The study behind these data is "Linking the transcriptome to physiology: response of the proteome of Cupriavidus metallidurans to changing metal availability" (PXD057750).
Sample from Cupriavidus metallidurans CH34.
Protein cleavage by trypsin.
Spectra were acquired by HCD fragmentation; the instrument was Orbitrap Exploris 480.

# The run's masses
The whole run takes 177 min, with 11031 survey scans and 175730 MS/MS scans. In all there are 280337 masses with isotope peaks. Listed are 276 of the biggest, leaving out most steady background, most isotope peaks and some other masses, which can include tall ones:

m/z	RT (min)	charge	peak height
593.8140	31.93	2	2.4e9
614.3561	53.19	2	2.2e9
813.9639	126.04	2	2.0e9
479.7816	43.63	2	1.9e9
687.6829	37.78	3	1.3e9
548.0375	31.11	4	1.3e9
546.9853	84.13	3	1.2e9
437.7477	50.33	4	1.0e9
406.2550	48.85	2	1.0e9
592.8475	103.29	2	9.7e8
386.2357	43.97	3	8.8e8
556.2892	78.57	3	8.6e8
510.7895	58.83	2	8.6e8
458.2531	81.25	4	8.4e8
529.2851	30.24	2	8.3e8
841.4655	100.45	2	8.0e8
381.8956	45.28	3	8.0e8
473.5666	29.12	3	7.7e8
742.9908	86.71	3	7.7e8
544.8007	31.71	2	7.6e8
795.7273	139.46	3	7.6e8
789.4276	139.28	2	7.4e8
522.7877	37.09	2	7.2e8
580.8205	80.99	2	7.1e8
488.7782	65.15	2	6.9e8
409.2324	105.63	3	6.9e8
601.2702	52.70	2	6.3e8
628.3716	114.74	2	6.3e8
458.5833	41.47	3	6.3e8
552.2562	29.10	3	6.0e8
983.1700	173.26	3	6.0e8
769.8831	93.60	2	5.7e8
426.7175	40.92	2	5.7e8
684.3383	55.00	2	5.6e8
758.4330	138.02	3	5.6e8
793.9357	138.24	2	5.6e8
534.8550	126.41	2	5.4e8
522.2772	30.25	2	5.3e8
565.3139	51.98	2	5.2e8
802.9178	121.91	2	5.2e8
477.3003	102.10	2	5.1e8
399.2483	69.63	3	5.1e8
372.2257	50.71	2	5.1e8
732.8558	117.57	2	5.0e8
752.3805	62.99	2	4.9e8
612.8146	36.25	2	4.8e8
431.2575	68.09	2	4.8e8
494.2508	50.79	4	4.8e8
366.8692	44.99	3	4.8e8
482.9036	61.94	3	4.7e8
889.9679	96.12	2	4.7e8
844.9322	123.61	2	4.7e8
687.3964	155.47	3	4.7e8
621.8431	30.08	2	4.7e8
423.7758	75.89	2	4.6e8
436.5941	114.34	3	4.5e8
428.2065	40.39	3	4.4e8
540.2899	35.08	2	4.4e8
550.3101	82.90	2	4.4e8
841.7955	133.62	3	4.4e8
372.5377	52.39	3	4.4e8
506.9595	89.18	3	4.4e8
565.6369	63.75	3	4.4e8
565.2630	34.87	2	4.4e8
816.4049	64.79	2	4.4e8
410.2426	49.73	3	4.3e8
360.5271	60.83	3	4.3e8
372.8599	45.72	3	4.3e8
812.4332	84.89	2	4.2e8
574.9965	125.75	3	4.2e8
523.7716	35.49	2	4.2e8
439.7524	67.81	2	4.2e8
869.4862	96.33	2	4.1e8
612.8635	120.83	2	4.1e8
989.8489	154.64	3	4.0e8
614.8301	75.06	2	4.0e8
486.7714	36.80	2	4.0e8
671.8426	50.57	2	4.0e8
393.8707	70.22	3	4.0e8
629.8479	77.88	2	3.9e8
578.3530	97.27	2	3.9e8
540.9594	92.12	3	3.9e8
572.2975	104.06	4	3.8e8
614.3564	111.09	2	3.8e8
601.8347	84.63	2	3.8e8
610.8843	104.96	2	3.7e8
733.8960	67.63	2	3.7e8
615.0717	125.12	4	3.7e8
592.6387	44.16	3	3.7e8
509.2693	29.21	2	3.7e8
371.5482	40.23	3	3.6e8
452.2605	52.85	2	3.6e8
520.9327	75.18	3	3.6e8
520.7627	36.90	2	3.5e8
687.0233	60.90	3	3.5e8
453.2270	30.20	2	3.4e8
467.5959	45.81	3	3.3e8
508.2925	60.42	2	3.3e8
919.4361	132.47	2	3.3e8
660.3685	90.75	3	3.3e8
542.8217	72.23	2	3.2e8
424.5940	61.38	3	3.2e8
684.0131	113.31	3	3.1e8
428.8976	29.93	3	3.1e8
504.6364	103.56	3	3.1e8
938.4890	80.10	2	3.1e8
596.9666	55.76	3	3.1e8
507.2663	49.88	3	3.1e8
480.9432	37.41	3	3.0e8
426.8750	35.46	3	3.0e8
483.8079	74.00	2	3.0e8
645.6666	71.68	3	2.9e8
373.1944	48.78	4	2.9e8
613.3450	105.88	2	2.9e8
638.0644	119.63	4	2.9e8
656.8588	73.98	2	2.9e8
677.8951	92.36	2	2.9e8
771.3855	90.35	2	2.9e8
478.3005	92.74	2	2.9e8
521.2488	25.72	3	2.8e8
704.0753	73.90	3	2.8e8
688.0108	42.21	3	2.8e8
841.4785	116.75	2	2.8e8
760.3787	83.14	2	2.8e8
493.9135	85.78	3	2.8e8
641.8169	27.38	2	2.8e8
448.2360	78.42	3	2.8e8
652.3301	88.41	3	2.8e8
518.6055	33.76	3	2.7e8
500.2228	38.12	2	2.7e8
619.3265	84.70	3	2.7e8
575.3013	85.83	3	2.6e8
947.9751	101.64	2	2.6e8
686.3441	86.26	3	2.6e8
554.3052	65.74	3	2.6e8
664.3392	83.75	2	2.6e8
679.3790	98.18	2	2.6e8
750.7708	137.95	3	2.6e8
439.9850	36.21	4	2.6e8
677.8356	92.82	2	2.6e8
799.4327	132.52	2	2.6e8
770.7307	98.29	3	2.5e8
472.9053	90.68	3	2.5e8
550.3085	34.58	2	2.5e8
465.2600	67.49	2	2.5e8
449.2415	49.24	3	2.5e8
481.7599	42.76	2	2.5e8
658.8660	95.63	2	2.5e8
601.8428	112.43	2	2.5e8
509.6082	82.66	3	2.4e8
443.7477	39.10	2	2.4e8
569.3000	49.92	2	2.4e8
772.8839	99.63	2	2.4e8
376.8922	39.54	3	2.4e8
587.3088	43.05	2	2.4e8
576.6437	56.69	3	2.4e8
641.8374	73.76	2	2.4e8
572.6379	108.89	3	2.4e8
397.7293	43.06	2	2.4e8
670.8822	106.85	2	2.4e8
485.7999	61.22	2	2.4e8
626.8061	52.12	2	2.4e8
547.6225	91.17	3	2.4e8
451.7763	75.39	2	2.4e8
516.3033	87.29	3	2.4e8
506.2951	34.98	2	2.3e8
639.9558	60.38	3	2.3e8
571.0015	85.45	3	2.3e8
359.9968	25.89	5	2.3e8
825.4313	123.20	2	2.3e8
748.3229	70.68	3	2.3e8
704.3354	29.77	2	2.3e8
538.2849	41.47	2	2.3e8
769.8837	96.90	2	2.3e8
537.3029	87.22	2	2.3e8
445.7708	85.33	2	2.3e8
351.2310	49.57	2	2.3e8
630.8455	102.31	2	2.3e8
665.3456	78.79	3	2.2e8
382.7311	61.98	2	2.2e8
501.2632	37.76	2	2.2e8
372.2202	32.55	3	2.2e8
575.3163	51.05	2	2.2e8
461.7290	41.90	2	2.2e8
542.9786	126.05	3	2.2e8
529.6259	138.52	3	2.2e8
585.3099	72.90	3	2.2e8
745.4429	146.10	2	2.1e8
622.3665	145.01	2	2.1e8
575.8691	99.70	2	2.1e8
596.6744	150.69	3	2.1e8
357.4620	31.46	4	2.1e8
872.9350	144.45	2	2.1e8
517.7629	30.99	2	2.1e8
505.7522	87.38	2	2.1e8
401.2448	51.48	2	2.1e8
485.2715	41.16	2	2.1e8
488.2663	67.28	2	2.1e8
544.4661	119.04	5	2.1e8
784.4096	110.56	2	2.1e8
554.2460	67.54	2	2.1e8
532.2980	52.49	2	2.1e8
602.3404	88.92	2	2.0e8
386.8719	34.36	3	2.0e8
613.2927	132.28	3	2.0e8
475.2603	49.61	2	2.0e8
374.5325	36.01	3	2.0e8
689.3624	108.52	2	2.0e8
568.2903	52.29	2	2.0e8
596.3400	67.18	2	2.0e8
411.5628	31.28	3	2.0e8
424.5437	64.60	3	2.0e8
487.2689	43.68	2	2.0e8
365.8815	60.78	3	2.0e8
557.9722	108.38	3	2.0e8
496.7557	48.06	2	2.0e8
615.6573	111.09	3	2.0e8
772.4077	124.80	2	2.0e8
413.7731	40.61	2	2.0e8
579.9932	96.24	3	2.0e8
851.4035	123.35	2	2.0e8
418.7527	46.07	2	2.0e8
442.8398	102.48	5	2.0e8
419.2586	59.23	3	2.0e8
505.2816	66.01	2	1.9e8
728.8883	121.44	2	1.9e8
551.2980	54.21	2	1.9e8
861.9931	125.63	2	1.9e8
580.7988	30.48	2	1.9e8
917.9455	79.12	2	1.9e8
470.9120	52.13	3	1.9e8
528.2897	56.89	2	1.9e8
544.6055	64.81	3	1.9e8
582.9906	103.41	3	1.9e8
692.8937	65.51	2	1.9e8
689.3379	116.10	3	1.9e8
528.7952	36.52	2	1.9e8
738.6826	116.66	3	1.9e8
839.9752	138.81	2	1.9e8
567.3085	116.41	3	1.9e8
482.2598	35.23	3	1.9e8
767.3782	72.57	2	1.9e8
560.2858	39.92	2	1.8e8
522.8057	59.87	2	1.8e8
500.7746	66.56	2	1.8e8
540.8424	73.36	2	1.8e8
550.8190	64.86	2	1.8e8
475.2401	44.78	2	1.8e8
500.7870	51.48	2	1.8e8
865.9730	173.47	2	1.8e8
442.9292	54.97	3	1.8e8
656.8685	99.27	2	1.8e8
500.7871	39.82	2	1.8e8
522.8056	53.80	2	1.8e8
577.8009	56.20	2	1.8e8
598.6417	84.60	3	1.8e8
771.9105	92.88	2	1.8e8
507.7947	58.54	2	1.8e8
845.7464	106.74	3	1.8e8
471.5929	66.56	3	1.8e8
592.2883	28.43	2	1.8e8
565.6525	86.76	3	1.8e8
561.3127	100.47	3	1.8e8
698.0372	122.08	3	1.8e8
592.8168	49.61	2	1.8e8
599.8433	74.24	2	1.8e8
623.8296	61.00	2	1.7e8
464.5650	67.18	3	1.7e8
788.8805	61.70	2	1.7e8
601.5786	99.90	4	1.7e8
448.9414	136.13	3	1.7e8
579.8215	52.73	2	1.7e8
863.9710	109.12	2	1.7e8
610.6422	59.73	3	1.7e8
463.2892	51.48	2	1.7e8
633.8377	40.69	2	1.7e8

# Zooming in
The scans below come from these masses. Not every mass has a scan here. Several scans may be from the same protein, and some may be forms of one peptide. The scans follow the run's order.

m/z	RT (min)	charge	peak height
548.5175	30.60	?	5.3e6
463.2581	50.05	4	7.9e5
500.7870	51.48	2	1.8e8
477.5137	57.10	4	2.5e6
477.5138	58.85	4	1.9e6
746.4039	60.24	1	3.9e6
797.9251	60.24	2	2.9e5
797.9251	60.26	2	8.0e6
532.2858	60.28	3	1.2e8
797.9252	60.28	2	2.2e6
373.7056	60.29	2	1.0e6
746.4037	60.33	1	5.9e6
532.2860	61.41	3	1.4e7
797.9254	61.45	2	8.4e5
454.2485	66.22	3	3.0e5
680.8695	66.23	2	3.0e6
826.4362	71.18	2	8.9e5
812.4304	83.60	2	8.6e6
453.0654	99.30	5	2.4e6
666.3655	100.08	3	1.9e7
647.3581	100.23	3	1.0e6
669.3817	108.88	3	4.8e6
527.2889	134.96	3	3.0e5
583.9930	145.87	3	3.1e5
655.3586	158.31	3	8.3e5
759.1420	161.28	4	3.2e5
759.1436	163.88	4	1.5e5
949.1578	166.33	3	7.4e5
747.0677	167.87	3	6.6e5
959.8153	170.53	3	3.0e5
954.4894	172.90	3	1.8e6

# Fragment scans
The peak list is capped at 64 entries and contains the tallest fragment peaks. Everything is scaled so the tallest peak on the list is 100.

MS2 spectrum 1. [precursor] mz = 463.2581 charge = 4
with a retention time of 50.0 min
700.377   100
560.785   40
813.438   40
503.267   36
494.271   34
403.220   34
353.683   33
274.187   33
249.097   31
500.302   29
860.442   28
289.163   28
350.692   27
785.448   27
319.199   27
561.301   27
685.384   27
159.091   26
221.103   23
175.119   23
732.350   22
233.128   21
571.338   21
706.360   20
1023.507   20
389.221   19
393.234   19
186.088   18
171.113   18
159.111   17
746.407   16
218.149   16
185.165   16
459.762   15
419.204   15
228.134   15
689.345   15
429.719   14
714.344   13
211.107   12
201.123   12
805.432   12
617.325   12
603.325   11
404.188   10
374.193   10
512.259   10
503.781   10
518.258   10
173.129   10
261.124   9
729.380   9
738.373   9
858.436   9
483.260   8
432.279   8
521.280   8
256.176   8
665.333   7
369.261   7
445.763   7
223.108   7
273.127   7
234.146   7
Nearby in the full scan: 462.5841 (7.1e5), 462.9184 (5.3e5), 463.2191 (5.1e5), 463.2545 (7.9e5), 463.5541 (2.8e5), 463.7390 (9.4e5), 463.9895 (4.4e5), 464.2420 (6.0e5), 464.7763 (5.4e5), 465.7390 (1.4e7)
Labelled peaks:
y2 218.149
y3 319.199
y4 432.279
y7 746.407
b2 256.176
b3 393.234
b5 2+ 289.163
b6 706.360
b6 2+ 353.683
b7 805.432
b7 2+ 403.220
b8 2+ 459.762
y2-NH3 201.123
y7-NH3 729.380
b6-NH3 689.345
b9-H2O 2+ 494.271
Hits:
1) VRHPSEVLSVGQEITAK [99%]
Probable co-eluting peptide: LGVPYKDEEIAR, charge 3, m/z 463.92; its peaks: b2 171.113, y1 175.119, y5 617.325, y6 732.350, y7 860.442, y8 1023.507

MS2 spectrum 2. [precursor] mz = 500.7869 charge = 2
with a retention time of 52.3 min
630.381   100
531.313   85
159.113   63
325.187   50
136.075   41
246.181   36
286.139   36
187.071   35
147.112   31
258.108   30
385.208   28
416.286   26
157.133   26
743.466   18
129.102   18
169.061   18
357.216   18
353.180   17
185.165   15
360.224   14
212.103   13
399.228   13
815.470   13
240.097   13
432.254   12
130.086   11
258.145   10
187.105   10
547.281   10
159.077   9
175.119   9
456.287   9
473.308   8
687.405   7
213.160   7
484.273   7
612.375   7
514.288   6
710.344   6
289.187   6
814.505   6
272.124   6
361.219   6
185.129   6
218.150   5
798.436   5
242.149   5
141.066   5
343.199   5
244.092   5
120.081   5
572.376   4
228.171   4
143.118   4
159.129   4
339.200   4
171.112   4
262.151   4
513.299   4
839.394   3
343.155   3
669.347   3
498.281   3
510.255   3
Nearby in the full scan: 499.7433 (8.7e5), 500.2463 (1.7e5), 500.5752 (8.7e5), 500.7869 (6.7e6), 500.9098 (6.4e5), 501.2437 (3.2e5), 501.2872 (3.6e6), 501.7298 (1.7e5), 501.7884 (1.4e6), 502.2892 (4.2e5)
Labelled peaks:
y1 147.112
y2 246.181
y4 416.286
y5 531.313
y6 630.381
y7 743.466
y8 814.505
b2 187.071
b3 258.108
y1-H2O 129.102
y1-NH3 130.086
y2-H2O 228.171
y5-NH3 514.288
b2-H2O 169.061
b3-H2O 240.097
b4-H2O 353.180
a2 159.077
internal-GI-CO 143.118
internal-AI-CO 157.133
internal-GI 171.112
internal-AI 185.129
internal-IV-CO 185.165
internal-IV 213.160
internal-GAI 242.149
internal-VN[Deamidated]G 272.124
internal-N[Deamidated]GI 286.139
internal-IVN[Deamidated]G 385.208
Hits:
1) EGAIVN[Deamidated]GIVK [99%]

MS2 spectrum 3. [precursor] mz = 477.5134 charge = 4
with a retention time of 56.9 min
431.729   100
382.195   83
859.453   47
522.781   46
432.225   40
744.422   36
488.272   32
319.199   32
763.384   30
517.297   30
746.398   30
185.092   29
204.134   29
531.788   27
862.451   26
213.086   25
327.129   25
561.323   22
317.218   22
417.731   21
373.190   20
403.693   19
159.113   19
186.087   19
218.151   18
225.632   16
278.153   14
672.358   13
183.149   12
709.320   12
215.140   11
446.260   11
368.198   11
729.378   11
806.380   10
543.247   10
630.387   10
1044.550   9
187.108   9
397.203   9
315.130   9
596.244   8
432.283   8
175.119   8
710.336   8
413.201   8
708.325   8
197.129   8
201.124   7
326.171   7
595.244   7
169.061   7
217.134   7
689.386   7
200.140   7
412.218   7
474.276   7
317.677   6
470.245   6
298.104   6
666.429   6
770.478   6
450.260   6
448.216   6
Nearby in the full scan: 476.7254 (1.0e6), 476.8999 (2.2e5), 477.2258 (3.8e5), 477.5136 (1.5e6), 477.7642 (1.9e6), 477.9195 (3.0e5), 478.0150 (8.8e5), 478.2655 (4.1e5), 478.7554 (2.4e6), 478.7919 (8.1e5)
Compared with scan 1, the neutral mass is about 57.02 Da heavier. Recurring here: scan 1's y2, y3, y4 and y7. Shifted by that mass, divided by the ion's charge: that scan's b3 to 450.260, b5 2+ to 317.677, b6 to 763.384, b6 2+ to 382.195, b7 to 862.451.
Labelled peaks:
y2 218.151
y3 319.199
y4 432.283
y5 561.323
y6 689.386
y7 746.398
b3 450.260
b3 2+ 225.632
b5 2+ 317.677
b6 763.384
b6 2+ 382.195
b7 862.451
b7 2+ 431.729
b8 2+ 488.272
b9 2+ 531.788
y2-H2O 200.140
y2-NH3 201.124
y6-NH3 672.358
y7-NH3 729.378
b6-H2O 2+ 373.190
b9-H2O 1044.550
b9-H2O 2+ 522.781
internal-SV-CO 159.113
internal-PS 185.092
internal-GQ 186.087
internal-SV 187.108
internal-IT-H2O 197.129
internal-IT 215.140
internal-GQE 315.130
internal-PSEV 413.201
Hits:
1) VRH[Carbamidomethyl]PSEVLSVGQEITAK [50%]
2) [Carbamidomethyl]-VRHPSEVLSVGQEITAK [20%]
3) another sequence or form [30%]
Same sequence; the site is what is uncertain.

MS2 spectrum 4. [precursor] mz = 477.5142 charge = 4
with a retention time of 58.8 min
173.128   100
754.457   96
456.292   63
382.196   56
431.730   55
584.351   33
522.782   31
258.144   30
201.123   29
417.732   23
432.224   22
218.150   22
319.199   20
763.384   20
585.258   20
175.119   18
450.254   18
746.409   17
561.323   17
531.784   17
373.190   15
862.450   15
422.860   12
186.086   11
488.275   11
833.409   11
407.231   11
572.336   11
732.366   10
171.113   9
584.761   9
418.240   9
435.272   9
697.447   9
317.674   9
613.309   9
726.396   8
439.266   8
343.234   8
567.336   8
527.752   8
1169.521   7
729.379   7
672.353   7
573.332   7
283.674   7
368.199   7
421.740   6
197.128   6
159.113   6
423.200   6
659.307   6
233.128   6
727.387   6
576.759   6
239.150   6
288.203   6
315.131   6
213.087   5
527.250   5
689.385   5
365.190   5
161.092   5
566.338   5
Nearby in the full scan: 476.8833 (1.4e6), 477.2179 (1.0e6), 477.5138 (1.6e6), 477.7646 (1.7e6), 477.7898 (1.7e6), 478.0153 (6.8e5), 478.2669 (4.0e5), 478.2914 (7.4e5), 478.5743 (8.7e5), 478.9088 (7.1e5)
Against scan 1, the neutral mass is about 57.02 Da heavier. The peaks in common include that scan's y2, y3 and y7. Shifted by that mass, divided by the ion's charge: scan 1's b3 to 450.254, b5 2+ to 317.674, b6 to 763.384, b6 2+ to 382.196, b7 to 862.450.
Labelled peaks:
y2 218.150
y3 319.199
y5 561.323
y6 689.385
y7 746.409
b3 450.254
b5 2+ 317.674
b6 763.384
b6 2+ 382.196
b7 862.450
b7 2+ 431.730
b8 2+ 488.275
b9 2+ 531.784
y2-NH3 201.123
y6-NH3 672.353
y7-NH3 729.379
y7-NH3 2+ 365.190
b2-NH3 239.150
b6-H2O 2+ 373.190
b9-H2O 2+ 522.782
internal-GQE 315.131
Hits:
1) VRH[Carbamidomethyl]PSEVLSVGQEITAK [60%]
2) [Carbamidomethyl]-VRHPSEVLSVGQEITAK [10%]
3) another sequence or form [30%]
Same sequence; the site is what is uncertain.

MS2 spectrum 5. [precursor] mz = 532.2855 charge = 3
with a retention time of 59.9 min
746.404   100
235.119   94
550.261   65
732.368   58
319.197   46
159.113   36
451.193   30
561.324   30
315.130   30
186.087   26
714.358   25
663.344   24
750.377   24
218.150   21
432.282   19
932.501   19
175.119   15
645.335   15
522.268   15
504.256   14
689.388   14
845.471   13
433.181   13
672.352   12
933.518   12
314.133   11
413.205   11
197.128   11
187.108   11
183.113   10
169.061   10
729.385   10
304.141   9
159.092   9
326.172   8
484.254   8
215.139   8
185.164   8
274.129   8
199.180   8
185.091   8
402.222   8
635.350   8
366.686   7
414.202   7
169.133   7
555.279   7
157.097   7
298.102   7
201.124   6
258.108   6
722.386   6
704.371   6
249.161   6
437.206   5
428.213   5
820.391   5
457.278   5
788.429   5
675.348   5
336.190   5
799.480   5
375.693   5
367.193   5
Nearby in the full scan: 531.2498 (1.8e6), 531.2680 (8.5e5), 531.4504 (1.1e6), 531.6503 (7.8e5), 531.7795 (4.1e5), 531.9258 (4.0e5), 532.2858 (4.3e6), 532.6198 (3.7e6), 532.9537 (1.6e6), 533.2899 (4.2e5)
Relative to scan 1, this peptide measures about 255.17 Da lighter. Recurring here: that scan's y2, y3, y4 and y7. Shifted by that mass: that scan's b6 to 451.193 (b4 here), b7 to 550.261 (b5 here).
Labelled peaks:
y2 218.150
y3 319.197
y4 432.282
y5 561.324
y6 689.388
y7 746.404
y8 845.471
y9 932.501
b2 235.119
b4 451.193
b5 550.261
b6 663.344
b7 750.377
b7 2+ 375.693
y2-NH3 201.124
y6-NH3 672.352
y6-H2O 2+ 336.190
b3-H2O 304.141
b4-H2O 433.181
b6-H2O 645.335
b7-H2O 732.368
b7-H2O 2+ 366.686
a5 522.268
a6 635.350
a7 722.386
internal-VG 157.097
internal-SV-CO 159.113
internal-PS 185.091
internal-GQ 186.087
internal-SV 187.108
internal-IT-H2O 197.128
internal-IT 215.139
internal-QE 258.108
internal-PSE 314.133
internal-GQE 315.130
internal-PSEV 413.205
internal-GQEI 428.213
Hits:
1) HPSEVLSVGQEITAK [99%]

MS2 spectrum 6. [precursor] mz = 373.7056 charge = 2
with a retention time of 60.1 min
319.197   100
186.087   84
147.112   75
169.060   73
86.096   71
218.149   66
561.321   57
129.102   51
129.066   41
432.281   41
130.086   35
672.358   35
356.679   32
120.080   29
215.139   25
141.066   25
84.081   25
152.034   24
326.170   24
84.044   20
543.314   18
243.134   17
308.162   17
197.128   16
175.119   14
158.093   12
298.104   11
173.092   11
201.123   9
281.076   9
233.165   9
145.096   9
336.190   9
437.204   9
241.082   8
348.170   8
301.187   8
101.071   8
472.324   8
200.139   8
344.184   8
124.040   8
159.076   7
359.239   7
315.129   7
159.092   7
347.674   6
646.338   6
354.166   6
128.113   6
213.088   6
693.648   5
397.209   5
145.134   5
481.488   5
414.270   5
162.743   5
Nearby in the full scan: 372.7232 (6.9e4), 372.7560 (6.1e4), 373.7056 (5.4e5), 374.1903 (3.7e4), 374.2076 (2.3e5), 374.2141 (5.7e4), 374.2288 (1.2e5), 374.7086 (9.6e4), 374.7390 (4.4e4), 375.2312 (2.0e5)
Relative to scan 5, this peptide measures about 848.44 Da lighter. The two peak together, so the shorter may have broken off the longer in the ion source. Shared peaks include scan 5's y2, y3, y4 and y5.
Labelled peaks:
y1 147.112
y2 218.149
y3 319.197
y4 432.281
y5 561.321
b2 186.087
b3 315.129
y1-H2O 129.102
y1-NH3 130.086
y2-H2O 200.139
y2-NH3 201.123
y3-H2O 301.187
y4-H2O 414.270
y5-H2O 543.314
y6-NH3 672.358
y6-H2O 2+ 336.190
b2-NH3 169.060
b3-NH3 298.104
a2 158.093
internal-TA-CO 145.096
internal-TA 173.092
internal-IT-H2O 197.128
internal-IT 215.139
internal-EI 243.134
imm(E-H2O) 84.044
imm(K-NH3) 84.081
imm(L/I) 86.096
imm(Q) 101.071
Hits:
1) GQEITAK [99%]

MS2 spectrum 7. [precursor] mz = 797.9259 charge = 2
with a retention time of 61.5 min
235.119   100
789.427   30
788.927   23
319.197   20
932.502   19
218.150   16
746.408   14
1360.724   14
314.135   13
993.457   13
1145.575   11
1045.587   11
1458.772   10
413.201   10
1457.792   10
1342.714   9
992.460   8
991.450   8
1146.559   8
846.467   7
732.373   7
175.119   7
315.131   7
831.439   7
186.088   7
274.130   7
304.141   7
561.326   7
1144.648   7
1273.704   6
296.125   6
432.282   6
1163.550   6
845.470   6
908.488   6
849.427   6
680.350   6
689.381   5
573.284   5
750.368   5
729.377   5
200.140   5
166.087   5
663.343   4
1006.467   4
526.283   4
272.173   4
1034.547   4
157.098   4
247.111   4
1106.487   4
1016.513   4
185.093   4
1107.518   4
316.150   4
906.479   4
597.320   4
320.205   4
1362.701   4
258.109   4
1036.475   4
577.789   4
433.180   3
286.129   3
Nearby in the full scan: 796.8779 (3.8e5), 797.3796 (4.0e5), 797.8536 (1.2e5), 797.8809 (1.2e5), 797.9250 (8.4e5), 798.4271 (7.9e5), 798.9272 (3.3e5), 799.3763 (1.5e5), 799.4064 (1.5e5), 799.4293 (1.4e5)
The same neutral mass as scan 5, at another charge, but 2 min later. Recurring here: that scan's y2, y3, y4, y5, y6, y7, y8 and y9.
Labelled peaks:
y2 218.150
y3 319.197
y4 432.282
y5 561.326
y6 689.381
y7 746.408
y8 845.470
y9 932.502
y10 1045.587
y11 1144.648
y12 1273.704
y13 1360.724
y14 1457.792
b2 235.119
b6 663.343
b7 750.368
b9 906.479
b10 1034.547
b11 1163.550
y2-H2O 200.140
y7-NH3 729.377
y13-H2O 1342.714
b3-H2O 304.141
b4-H2O 433.180
b7-H2O 732.373
b8-H2O 831.439
b10-H2O 1016.513
b11-H2O 1145.575
b11-NH3 1146.559
b11-H2O 2+ 573.284
b13-H2O 2+ 680.350
precursor-H2O 2+ 788.927
precursor-NH3 2+ 789.427
internal-VG 157.098
internal-PS 185.093
internal-GQ 186.088
internal-QE 258.109
internal-PSE-H2O 296.125
internal-PSE 314.135
internal-GQE 315.131
internal-SEV 316.150
internal-PSEV 413.201
internal-PSEVL 526.283
Hits:
1) HPSEVLSVGQEITAK [99%]

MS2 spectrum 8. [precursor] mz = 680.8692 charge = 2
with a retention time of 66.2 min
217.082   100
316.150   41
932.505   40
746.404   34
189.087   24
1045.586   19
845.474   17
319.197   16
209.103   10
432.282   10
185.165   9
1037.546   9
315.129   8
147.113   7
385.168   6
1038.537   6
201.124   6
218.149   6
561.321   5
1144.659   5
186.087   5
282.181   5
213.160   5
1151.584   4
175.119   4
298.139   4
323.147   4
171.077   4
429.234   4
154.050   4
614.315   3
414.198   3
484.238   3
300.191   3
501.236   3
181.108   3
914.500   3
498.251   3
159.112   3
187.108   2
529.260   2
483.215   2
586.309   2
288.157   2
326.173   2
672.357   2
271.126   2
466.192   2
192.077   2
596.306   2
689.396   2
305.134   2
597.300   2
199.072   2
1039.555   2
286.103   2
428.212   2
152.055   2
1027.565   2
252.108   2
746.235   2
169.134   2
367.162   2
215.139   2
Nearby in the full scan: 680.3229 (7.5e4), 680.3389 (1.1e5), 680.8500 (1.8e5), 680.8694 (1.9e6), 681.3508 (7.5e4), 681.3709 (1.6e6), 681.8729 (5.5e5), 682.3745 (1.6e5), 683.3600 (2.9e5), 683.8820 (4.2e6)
Against scan 5, this peptide measures about 234.11 Da lighter. Shared peaks include scan 5's y2, y3, y4, y5, y7, y8 and y9. Moved by the same mass: that scan's b4 to 217.082 (b2 here), b5 to 316.150 (b3 here), b6 to 429.234 (b4 here).
Labelled peaks:
y1 147.113
y2 218.149
y3 319.197
y4 432.282
y5 561.321
y7 746.404
y8 845.474
y9 932.505
y10 1045.586
y11 1144.659
b2 217.082
b3 316.150
b4 429.234
b7 672.357
y2-NH3 201.124
y9-H2O 914.500
b2-H2O 199.072
b3-H2O 298.139
b5-H2O 498.251
a2 189.087
a3 288.157
internal-SV-CO 159.112
internal-VL-CO 185.165
internal-GQ 186.087
internal-SV 187.108
internal-VL 213.160
internal-IT 215.139
internal-VLS-H2O 282.181
internal-VLS 300.191
internal-GQE 315.129
internal-VGQE 414.198
internal-GQEI 428.212
Hits:
1) SEVLSVGQEITAK [99%]

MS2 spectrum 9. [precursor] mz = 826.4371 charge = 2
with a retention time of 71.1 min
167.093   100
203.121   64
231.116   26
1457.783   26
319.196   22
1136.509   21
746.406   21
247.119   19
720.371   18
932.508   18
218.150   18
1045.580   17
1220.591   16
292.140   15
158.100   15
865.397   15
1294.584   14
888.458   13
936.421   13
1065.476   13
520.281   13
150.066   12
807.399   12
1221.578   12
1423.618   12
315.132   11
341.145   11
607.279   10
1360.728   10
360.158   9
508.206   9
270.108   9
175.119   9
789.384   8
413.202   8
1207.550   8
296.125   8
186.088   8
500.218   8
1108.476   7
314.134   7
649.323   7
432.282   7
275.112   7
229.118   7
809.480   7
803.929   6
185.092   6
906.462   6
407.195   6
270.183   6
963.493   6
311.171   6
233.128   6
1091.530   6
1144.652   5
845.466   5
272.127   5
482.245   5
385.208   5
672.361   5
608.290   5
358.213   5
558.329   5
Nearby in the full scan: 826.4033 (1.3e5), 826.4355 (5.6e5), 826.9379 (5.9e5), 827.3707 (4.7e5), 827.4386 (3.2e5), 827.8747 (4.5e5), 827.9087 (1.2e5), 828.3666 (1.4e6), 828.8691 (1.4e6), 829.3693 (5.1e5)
Compared with scan 7, the neutral mass is about 57.02 Da heavier. Shared peaks include scan 7's y4, y7, y8, y9, y10, y11, y13 and y14. Moved by the same mass: scan 7's b2 to 292.140, b6 to 720.371, b7 to 807.399, b9 to 963.493, b11 to 1220.591.
Labelled peaks:
y2 218.150
y3 319.196
y4 432.282
y7 746.406
y8 845.466
y9 932.508
y10 1045.580
y11 1144.652
y13 1360.728
y14 1457.783
b2 292.140
b4 508.206
b5 607.279
b6 720.371
b7 807.399
b8 906.462
b9 963.493
b9 2+ 482.245
b10 1091.530
b11 1220.591
y6-NH3 672.361
b7-H2O 789.384
b8-H2O 888.458
a1 167.093
internal-PS 185.092
internal-GQ 186.088
internal-EV 229.118
internal-PSE-H2O 296.125
internal-PSE 314.134
internal-PSEV 413.202
Hits:
1) H[Carbamidomethyl]PSEVLSVGQEITAK [80%]
2) [Carbamidomethyl]-HPSEVLSVGQEITAK [5%]
Same sequence; the site is what is uncertain.

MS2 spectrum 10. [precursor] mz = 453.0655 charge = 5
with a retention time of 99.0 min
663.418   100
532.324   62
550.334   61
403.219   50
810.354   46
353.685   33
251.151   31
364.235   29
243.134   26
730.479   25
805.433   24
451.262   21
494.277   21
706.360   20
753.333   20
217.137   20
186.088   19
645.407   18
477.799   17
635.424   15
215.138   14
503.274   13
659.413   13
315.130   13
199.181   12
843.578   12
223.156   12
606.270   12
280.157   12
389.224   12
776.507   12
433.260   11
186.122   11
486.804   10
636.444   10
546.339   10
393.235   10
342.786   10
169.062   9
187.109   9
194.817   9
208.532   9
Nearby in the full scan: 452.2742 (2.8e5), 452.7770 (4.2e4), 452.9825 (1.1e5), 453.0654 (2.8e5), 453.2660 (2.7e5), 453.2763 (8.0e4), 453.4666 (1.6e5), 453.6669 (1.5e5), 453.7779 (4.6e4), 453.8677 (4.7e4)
Labelled peaks:
y6 730.479
y7 843.578
y8 2+ 486.804
b3 393.235
b6 706.360
b6 2+ 353.685
b7 805.433
b7 2+ 403.219
b9 2+ 503.274
y8-H2O 2+ 477.799
b5-H2O 2+ 280.157
b9-H2O 2+ 494.277
internal-GQE 315.130
Hits:
1) VRHPSEVLSVGQEITAK[Carbamidomethyl]ILK [25%]
2) VRHPSEVLSVGQEITAKILK[Carbamidomethyl] [10%]
3) another sequence or form [65%]
Same sequence; the site is what is uncertain.

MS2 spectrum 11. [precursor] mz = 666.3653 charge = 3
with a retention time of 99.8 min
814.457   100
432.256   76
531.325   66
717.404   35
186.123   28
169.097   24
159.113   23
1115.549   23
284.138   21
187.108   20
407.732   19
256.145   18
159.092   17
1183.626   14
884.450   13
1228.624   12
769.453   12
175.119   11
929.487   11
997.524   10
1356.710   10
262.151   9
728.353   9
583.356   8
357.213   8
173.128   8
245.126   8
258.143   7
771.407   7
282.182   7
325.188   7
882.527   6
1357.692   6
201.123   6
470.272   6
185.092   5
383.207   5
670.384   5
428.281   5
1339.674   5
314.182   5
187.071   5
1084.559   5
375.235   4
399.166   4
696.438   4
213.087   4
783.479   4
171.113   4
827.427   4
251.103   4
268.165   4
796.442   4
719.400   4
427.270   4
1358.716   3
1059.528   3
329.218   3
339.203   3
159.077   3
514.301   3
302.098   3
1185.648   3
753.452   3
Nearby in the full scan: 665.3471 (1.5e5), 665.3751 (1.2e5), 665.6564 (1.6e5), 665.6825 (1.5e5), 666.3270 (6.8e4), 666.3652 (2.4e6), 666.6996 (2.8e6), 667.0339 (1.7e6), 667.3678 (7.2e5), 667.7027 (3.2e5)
Labelled peaks:
y1 175.119
y2 262.151
y3 375.235
y4 432.256
y5 531.325
y6 717.404
y7 814.457
y7 2+ 407.732
y8 929.487
y10 1115.549
y11 1228.624
y13 2+ 771.407
b2 187.108
b4 357.213
b7 769.453
b11 1183.626
y2-NH3 245.126
y5-NH3 514.301
y7-H2O 796.442
y12-NH3 1339.674
b2-H2O 169.097
b3-H2O 282.182
b4-H2O 339.203
a2 159.113
a4 329.218
internal-GE-CO 159.077
internal-LG 171.113
internal-SL-CO 173.128
internal-DP-CO 185.092
internal-GE 187.071
internal-SL 201.123
internal-DP 213.087
internal-PW-CO 256.145
internal-SLG 258.143
internal-PW 284.138
internal-GED 302.098
internal-K[Carbamidomethyl]Q 314.182
internal-PWV 383.207
internal-DPW 399.166
internal-K[Carbamidomethyl]QL 427.270
internal-GVK[Carbamidomethyl]Q 470.272
imm(W) 159.092
Hits:
1) VSLGVK[Carbamidomethyl]QLGEDPWVGISR [75%]
2) another sequence or form [25%]

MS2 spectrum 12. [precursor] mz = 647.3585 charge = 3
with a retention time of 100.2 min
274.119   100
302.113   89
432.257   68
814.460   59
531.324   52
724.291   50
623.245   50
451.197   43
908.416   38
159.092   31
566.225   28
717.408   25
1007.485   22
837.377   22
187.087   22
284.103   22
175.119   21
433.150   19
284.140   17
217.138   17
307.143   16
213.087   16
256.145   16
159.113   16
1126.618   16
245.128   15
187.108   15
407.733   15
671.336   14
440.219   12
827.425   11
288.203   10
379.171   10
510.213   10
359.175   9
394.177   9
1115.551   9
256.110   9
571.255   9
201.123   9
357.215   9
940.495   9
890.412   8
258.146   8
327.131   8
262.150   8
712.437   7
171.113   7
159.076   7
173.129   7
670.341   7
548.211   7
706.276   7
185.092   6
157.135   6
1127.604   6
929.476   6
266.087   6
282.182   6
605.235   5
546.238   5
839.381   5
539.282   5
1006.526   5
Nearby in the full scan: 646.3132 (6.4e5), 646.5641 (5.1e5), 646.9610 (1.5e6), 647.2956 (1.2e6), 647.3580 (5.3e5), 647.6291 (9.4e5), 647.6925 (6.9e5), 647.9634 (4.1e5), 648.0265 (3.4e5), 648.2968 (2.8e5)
Labelled peaks:
y1 175.119
y2 262.150
y4 432.257
y5 531.324
y6 717.408
y7 814.460
y7 2+ 407.733
y8 929.476
y10 1115.551
b2 187.108
b4 357.215
b7 712.437
b11 1126.618
y2-NH3 245.128
y12-NH3 2+ 670.341
b3-H2O 282.182
a2 159.113
internal-SLG 258.146
imm(W) 159.092
Hits:
1) VSLGVKQLGEDPWVGISR [99%]

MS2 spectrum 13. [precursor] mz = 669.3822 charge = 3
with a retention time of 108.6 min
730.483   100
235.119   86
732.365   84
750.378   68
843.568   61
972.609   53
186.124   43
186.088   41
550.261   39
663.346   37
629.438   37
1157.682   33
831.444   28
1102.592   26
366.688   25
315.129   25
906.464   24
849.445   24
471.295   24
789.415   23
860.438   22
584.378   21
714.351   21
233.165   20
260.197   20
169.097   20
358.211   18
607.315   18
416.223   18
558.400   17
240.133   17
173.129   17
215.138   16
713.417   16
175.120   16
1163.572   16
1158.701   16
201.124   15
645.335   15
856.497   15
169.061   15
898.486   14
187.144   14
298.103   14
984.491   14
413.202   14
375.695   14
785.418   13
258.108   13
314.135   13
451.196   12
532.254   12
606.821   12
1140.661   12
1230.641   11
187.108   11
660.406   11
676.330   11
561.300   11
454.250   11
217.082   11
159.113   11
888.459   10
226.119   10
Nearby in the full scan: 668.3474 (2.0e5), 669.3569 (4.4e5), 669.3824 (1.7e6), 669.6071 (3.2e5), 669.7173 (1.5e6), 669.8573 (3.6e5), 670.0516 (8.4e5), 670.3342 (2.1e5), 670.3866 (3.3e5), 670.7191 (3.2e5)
Labelled peaks:
y2 2+ 159.113
y4 558.400
y5 629.438
y6 730.483
y7 843.568
y8 972.609
y10 1157.682
b2 235.119
b4 451.196
b5 550.261
b6 663.346
b7 750.378
b7 2+ 375.695
b8 849.445
b9 906.464
b11 1163.572
y1-H2O 186.124
y1-NH3 187.108
y10-NH3 1140.661
b5-H2O 532.254
b6-H2O 645.335
b7-H2O 732.365
b7-H2O 2+ 366.688
b8-H2O 831.444
b8-H2O 2+ 416.223
b9-H2O 888.459
internal-LS-CO 173.129
internal-GQ 186.088
internal-IT-CO 187.144
internal-LS 201.124
internal-IT 215.138
internal-SE 217.082
internal-QE 258.108
internal-PSE 314.135
internal-GQE 315.129
internal-PSEV 413.202
Hits:
1) HPSEVLSVGQEITAKILK[Carbamidomethyl] [45%]
2) HPSEVLSVGQEITAK[Carbamidomethyl]ILK [45%]
Same sequence; the site is what is uncertain.

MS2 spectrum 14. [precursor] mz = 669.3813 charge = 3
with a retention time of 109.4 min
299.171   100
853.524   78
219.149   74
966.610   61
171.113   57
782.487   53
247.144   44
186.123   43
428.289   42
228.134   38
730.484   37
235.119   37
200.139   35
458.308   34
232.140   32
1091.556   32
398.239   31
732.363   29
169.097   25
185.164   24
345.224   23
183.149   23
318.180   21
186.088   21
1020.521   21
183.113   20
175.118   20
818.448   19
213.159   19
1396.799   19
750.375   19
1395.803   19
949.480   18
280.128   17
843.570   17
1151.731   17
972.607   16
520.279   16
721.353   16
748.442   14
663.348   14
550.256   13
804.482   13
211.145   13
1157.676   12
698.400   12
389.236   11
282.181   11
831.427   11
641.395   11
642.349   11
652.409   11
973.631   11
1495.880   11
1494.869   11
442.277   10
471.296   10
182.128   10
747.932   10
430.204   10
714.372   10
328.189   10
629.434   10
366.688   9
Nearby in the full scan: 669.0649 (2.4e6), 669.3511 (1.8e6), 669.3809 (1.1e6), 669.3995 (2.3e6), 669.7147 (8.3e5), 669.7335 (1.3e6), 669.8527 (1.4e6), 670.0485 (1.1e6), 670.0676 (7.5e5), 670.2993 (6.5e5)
Labelled peaks:
y5 629.434
y6 730.484
y7 843.570
y8 972.607
y10 1157.676
b2 235.119
b5 550.256
b6 663.348
b7 750.375
b7-H2O 732.363
b7-H2O 2+ 366.688
b8-H2O 831.427
Hits:
1) HPSEVLSVGQEITAK[Carbamidomethyl]ILK [20%]
2) HPSEVLSVGQEITAKILK[Carbamidomethyl] [20%]
3) another sequence or form [60%]
Same sequence; the site is what is uncertain.

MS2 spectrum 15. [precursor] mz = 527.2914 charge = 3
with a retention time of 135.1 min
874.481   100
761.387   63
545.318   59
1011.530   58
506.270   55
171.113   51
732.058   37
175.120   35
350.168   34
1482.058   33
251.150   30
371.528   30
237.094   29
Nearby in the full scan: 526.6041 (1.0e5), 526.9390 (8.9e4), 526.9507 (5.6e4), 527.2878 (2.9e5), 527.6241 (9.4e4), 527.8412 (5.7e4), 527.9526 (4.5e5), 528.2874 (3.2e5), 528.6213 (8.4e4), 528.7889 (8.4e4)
Labelled peaks:
y1 175.120
y4 545.318
y6 761.387
y7 874.481
y8 1011.530
y8 2+ 506.270
b2 171.113
internal-LH 251.150
Hits:
1) GIDGLLHITDLAWR [90%]

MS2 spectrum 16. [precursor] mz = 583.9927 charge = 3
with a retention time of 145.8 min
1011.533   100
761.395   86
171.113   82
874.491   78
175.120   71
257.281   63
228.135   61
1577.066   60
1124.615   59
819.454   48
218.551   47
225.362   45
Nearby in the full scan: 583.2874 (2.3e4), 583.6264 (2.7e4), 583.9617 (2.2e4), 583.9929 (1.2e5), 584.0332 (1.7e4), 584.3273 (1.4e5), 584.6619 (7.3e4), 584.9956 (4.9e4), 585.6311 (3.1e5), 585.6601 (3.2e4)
Against scan 15, this peptide measures about 170.10 Da heavier. The peaks in common include scan 15's y1, y6, y7 and y8.
Labelled peaks:
y1 175.120
y6 761.395
y7 874.491
y8 1011.533
y9 1124.615
b2 171.113
b3 228.135
Hits:
1) LGGIDGLLHITDLAWR [90%]

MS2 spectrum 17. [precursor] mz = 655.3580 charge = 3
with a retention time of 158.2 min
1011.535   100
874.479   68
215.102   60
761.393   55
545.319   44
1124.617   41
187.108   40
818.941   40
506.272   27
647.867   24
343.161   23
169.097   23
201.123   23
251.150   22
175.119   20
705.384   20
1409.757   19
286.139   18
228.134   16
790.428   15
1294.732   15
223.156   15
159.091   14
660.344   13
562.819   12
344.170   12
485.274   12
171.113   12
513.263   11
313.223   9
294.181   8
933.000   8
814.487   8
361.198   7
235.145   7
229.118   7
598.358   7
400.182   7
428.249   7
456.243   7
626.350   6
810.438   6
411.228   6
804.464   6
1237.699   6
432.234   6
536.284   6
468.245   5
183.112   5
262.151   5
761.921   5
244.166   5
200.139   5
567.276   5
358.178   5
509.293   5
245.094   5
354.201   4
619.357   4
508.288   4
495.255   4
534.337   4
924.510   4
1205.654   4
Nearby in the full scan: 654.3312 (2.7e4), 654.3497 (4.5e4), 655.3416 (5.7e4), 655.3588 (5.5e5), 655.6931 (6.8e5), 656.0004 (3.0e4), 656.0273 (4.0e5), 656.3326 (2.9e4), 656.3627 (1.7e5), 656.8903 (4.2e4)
Against scan 16, this peptide measures about 214.10 Da heavier. Recurring here: scan 16's y1, y6, y7, y8 and y9.
Labelled peaks:
y1 175.119
y2 361.198
y3 432.234
y4 545.319
y5 660.344
y6 761.393
y7 874.479
y8 1011.535
y8 2+ 506.272
y9 1124.617
y9 2+ 562.819
y10 1237.699
y10 2+ 619.357
y11 1294.732
y11 2+ 647.867
y12 1409.757
y12 2+ 705.384
y13 2+ 761.921
y14 2+ 790.428
y15 2+ 818.941
y17 2+ 933.000
b2 215.102
y2-NH3 344.170
y15-NH3 2+ 810.438
a2 187.108
internal-LG 171.113
internal-DL-CO 201.123
internal-LH-CO 223.156
internal-LGG 228.134
internal-DL 229.118
internal-LH 251.150
internal-DLG 286.139
internal-DLGG 343.161
imm(W) 159.091
Hits:
1) VDLGGIDGLLHITDLAWR [99%]

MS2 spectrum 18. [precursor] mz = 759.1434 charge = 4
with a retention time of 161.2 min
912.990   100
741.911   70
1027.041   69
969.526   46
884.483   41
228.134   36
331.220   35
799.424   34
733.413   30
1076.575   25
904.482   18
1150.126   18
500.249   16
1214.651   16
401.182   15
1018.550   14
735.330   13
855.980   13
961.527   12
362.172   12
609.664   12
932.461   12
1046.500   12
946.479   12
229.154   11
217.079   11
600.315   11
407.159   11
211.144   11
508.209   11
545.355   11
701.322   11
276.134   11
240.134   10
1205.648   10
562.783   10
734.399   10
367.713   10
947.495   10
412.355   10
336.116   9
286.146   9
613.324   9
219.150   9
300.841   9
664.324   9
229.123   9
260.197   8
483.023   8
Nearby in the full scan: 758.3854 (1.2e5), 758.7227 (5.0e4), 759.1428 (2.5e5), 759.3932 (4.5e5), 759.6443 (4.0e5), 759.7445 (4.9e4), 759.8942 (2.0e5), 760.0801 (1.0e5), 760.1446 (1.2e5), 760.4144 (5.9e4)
Labelled peaks:
y2 331.220
y5 733.413
y9 2+ 600.315
y12 2+ 741.911
y13 2+ 799.424
y14 2+ 855.980
y15 2+ 884.483
y16 2+ 912.990
y17 2+ 969.526
y18 2+ 1027.041
y19 2+ 1076.575
y20 2+ 1150.126
b2 228.134
b7 735.330
y7-NH3 932.461
y16-NH3 2+ 904.482
internal-GAF 276.134
internal-DYG 336.116
internal-FVD 362.172
internal-DYGA 407.159
Hits:
1) NITDYGAFVDLGGIDGLLHITDLAW[Dioxidation]RR [80%]
2) another sequence or form [20%]

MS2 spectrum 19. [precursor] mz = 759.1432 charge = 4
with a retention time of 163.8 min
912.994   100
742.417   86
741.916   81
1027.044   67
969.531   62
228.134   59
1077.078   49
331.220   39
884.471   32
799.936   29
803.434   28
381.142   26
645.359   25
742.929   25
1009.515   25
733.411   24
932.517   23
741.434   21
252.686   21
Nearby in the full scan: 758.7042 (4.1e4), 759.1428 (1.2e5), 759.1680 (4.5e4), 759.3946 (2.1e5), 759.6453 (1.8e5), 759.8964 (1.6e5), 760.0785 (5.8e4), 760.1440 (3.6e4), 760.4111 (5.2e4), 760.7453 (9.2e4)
Labelled peaks:
y2 331.220
y5 733.411
y12 2+ 741.916
y15 2+ 884.471
y16 2+ 912.994
y17 2+ 969.531
y18 2+ 1027.044
b2 228.134
y12 2+ isotope 742.417
Hits:
1) NITDYGAFVDLGGIDGLLHITDLAW[Dioxidation]RR [35%]
2) another sequence or form [65%]

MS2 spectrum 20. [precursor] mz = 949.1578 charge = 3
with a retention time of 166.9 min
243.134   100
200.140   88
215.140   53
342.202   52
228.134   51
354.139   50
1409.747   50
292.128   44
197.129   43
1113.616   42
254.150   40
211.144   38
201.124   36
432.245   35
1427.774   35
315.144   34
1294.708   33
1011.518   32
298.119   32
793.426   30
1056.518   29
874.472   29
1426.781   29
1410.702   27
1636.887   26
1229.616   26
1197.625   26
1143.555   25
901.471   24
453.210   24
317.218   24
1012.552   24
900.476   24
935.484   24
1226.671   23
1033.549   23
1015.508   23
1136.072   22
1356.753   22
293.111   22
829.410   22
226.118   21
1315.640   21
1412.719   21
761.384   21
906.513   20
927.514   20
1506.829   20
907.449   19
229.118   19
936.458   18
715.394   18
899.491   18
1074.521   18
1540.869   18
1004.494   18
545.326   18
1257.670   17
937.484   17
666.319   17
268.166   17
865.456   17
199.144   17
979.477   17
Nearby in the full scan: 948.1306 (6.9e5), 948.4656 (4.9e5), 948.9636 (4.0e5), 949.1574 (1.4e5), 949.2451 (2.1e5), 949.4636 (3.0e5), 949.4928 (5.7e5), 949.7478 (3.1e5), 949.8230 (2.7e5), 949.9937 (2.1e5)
Relative to scan 17, the neutral mass is about 881.40 Da heavier. The peaks in common include scan 17's y4, y6, y7, y8, y11 and y12.
Labelled peaks:
y4 545.326
y6 761.384
y7 874.472
y8 1011.518
y11 1294.708
y12 1409.747
y15 1636.887
b2 228.134
a2 200.140
Hits:
1) NITDYGAFVDLGGIDGLLHITDLAWR [90%]

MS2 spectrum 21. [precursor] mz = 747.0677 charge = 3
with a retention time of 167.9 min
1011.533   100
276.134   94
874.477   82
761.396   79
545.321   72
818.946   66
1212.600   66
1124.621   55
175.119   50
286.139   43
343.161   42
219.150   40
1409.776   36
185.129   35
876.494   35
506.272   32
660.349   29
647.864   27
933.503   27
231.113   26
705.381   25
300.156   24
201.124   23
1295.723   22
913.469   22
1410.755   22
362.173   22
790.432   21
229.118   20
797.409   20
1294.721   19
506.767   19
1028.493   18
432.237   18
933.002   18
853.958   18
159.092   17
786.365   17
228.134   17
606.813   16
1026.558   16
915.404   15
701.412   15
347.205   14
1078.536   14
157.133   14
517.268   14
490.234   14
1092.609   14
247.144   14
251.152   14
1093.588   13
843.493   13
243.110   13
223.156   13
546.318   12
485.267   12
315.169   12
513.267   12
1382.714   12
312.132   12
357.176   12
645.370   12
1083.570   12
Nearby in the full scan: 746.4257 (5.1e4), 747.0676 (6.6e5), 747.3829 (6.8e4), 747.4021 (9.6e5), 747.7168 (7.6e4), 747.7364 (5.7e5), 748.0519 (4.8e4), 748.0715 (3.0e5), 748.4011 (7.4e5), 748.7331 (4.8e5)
Compared with scan 17, this peptide measures about 275.13 Da heavier. The peaks in common include that scan's y8 2+, y9, y11, y11 2+, y12, y12 2+, y15 2+ and y17 2+. Moved by the same mass: that scan's b2 to 490.234 (b5 here).
Labelled peaks:
y1 175.119
y3 432.237
y4 545.321
y5 660.349
y6 761.396
y7 874.477
y8 1011.533
y8 2+ 506.272
y9 1124.621
y11 1294.721
y11 2+ 647.864
y12 1409.776
y12 2+ 705.381
y15 2+ 818.946
y17 2+ 933.002
b3 276.134
b5 490.234
b16 2+ 790.432
internal-LA-CO 157.133
internal-LA 185.129
internal-DL-CO 201.124
internal-FV-CO 219.150
internal-LH-CO 223.156
internal-LGG 228.134
internal-DL 229.118
internal-FV 247.144
internal-LH 251.152
internal-DLG 286.139
internal-DLA 300.156
internal-DLGG 343.161
internal-FVD 362.173
imm(W) 159.092
y17 2+ isotope 933.503
y11 isotope 1295.723
Hits:
1) GAFVDLGGIDGLLHITDLAWR [99%]

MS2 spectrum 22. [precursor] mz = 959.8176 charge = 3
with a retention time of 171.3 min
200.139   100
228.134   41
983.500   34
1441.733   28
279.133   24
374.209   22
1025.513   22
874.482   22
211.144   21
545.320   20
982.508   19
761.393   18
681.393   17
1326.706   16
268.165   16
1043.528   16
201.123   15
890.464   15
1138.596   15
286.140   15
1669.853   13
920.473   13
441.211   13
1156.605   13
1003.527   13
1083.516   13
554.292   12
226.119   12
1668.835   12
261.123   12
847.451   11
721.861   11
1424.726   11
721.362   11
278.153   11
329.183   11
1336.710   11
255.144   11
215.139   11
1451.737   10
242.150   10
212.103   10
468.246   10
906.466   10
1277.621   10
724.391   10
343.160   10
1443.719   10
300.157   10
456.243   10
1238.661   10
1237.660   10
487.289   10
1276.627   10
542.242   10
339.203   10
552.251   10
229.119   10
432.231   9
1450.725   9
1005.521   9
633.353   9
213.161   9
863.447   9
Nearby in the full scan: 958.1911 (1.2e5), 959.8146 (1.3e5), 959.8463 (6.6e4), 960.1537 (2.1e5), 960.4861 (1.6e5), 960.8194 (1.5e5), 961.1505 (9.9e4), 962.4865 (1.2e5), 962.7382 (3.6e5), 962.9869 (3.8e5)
Labelled peaks: none
Hits: no peptide assigned

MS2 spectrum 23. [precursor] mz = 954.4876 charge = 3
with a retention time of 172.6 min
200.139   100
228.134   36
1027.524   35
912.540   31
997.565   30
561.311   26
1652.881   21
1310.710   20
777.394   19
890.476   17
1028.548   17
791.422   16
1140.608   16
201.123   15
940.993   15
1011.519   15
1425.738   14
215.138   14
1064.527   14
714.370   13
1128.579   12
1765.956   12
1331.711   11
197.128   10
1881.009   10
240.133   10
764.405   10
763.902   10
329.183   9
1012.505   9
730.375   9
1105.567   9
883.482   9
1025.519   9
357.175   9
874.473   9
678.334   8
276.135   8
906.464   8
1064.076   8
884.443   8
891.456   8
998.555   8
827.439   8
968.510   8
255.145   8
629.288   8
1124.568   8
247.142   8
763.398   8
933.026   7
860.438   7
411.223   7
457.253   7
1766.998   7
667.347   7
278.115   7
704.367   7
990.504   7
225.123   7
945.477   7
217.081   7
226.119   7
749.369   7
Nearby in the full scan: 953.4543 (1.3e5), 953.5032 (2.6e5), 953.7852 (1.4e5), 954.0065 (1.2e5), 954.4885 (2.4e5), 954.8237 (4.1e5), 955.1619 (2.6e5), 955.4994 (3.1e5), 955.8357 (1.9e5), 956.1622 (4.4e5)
Against scan 20, this peptide measures about 15.99 Da heavier. The peaks in common include that scan's b2. Shifted by that mass: that scan's y4 to 561.311, y7 to 890.476, y8 to 1027.524, y11 to 1310.710, y12 to 1425.738.
Labelled peaks:
y4 561.311
y6 777.394
y7 890.476
y8 1027.524
y9 1140.608
y11 1310.710
y12 1425.738
y15 1652.881
y16 1765.956
y16 2+ 883.482
y17 1881.009
y17 2+ 940.993
y19 2+ 1064.076
b2 228.134
b3 329.183
y12-H2O 2+ 704.367
y16-H2O 2+ 874.473
a2 200.139
internal-IT-H2O 197.128
internal-IT 215.138
internal-TD 217.081
internal-FV 247.142
internal-GAF 276.135
Hits:
1) NITDYGAFVDLGGIDGLLHITDLAW[Oxidation]R [70%]
2) another sequence or form [30%]

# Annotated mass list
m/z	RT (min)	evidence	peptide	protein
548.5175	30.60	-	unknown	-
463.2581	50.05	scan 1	VRHPSEVLSVGQEITAK	rpsA
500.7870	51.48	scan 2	EGAIVN[Deamidated]GIVK	rpsA
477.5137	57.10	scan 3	VRH[Carbamidomethyl]PSEVLSVGQEITAK (uncertain)	rpsA, if the peptide is right
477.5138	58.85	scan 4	VRH[Carbamidomethyl]PSEVLSVGQEITAK (uncertain)	rpsA, if the peptide is right
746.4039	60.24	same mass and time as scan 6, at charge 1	GQEITAK	rpsA
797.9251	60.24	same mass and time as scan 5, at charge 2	HPSEVLSVGQEITAK	rpsA
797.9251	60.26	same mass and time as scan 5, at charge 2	HPSEVLSVGQEITAK	rpsA
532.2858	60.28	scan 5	HPSEVLSVGQEITAK	rpsA
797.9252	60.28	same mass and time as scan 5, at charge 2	HPSEVLSVGQEITAK	rpsA
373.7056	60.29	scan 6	GQEITAK	rpsA
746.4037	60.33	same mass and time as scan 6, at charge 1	GQEITAK	rpsA
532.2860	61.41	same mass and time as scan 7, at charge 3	HPSEVLSVGQEITAK	rpsA
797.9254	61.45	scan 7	HPSEVLSVGQEITAK	rpsA
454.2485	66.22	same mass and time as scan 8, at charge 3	SEVLSVGQEITAK	rpsA
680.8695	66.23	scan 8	SEVLSVGQEITAK	rpsA
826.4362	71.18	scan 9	H[Carbamidomethyl]PSEVLSVGQEITAK (site uncertain)	rpsA
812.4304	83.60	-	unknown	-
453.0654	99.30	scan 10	VRHPSEVLSVGQEITAK[Carbamidomethyl]ILK (only a guess)	rpsA, if the peptide is right
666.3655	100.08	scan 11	VSLGVK[Carbamidomethyl]QLGEDPWVGISR (uncertain)	rpsA, if the peptide is right
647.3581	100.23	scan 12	VSLGVKQLGEDPWVGISR	rpsA
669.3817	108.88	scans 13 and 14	HPSEVLSVGQEITAKILK[Carbamidomethyl] (site uncertain)	rpsA
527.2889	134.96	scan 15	GIDGLLHITDLAWR	rpsA
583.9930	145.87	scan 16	LGGIDGLLHITDLAWR	rpsA
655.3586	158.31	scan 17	VDLGGIDGLLHITDLAWR	rpsA
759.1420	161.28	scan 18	NITDYGAFVDLGGIDGLLHITDLAW[Dioxidation]RR (uncertain)	rpsA, if the peptide is right
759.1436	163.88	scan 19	NITDYGAFVDLGGIDGLLHITDLAW[Dioxidation]RR (only a guess)	rpsA, if the peptide is right
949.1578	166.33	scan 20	NITDYGAFVDLGGIDGLLHITDLAWR	rpsA
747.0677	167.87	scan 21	GAFVDLGGIDGLLHITDLAWR	rpsA
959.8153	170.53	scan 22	unknown	-
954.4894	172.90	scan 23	NITDYGAFVDLGGIDGLLHITDLAW[Oxidation]R (uncertain)	rpsA, if the peptide is right

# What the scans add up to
- Scans 1, 2, 5, 6, 7, 8, 9, 12, 13, 15, 16, 17, 20 and 21: 12 peptides of 30S ribosomal protein S1 (rpsA, Q1LQG8). These scans cover residues 196-231, 233-252 and 260-277 of its 564 residues. Scans 3, 4, 10, 11, 14, 18, 19 and 23 may belong here too.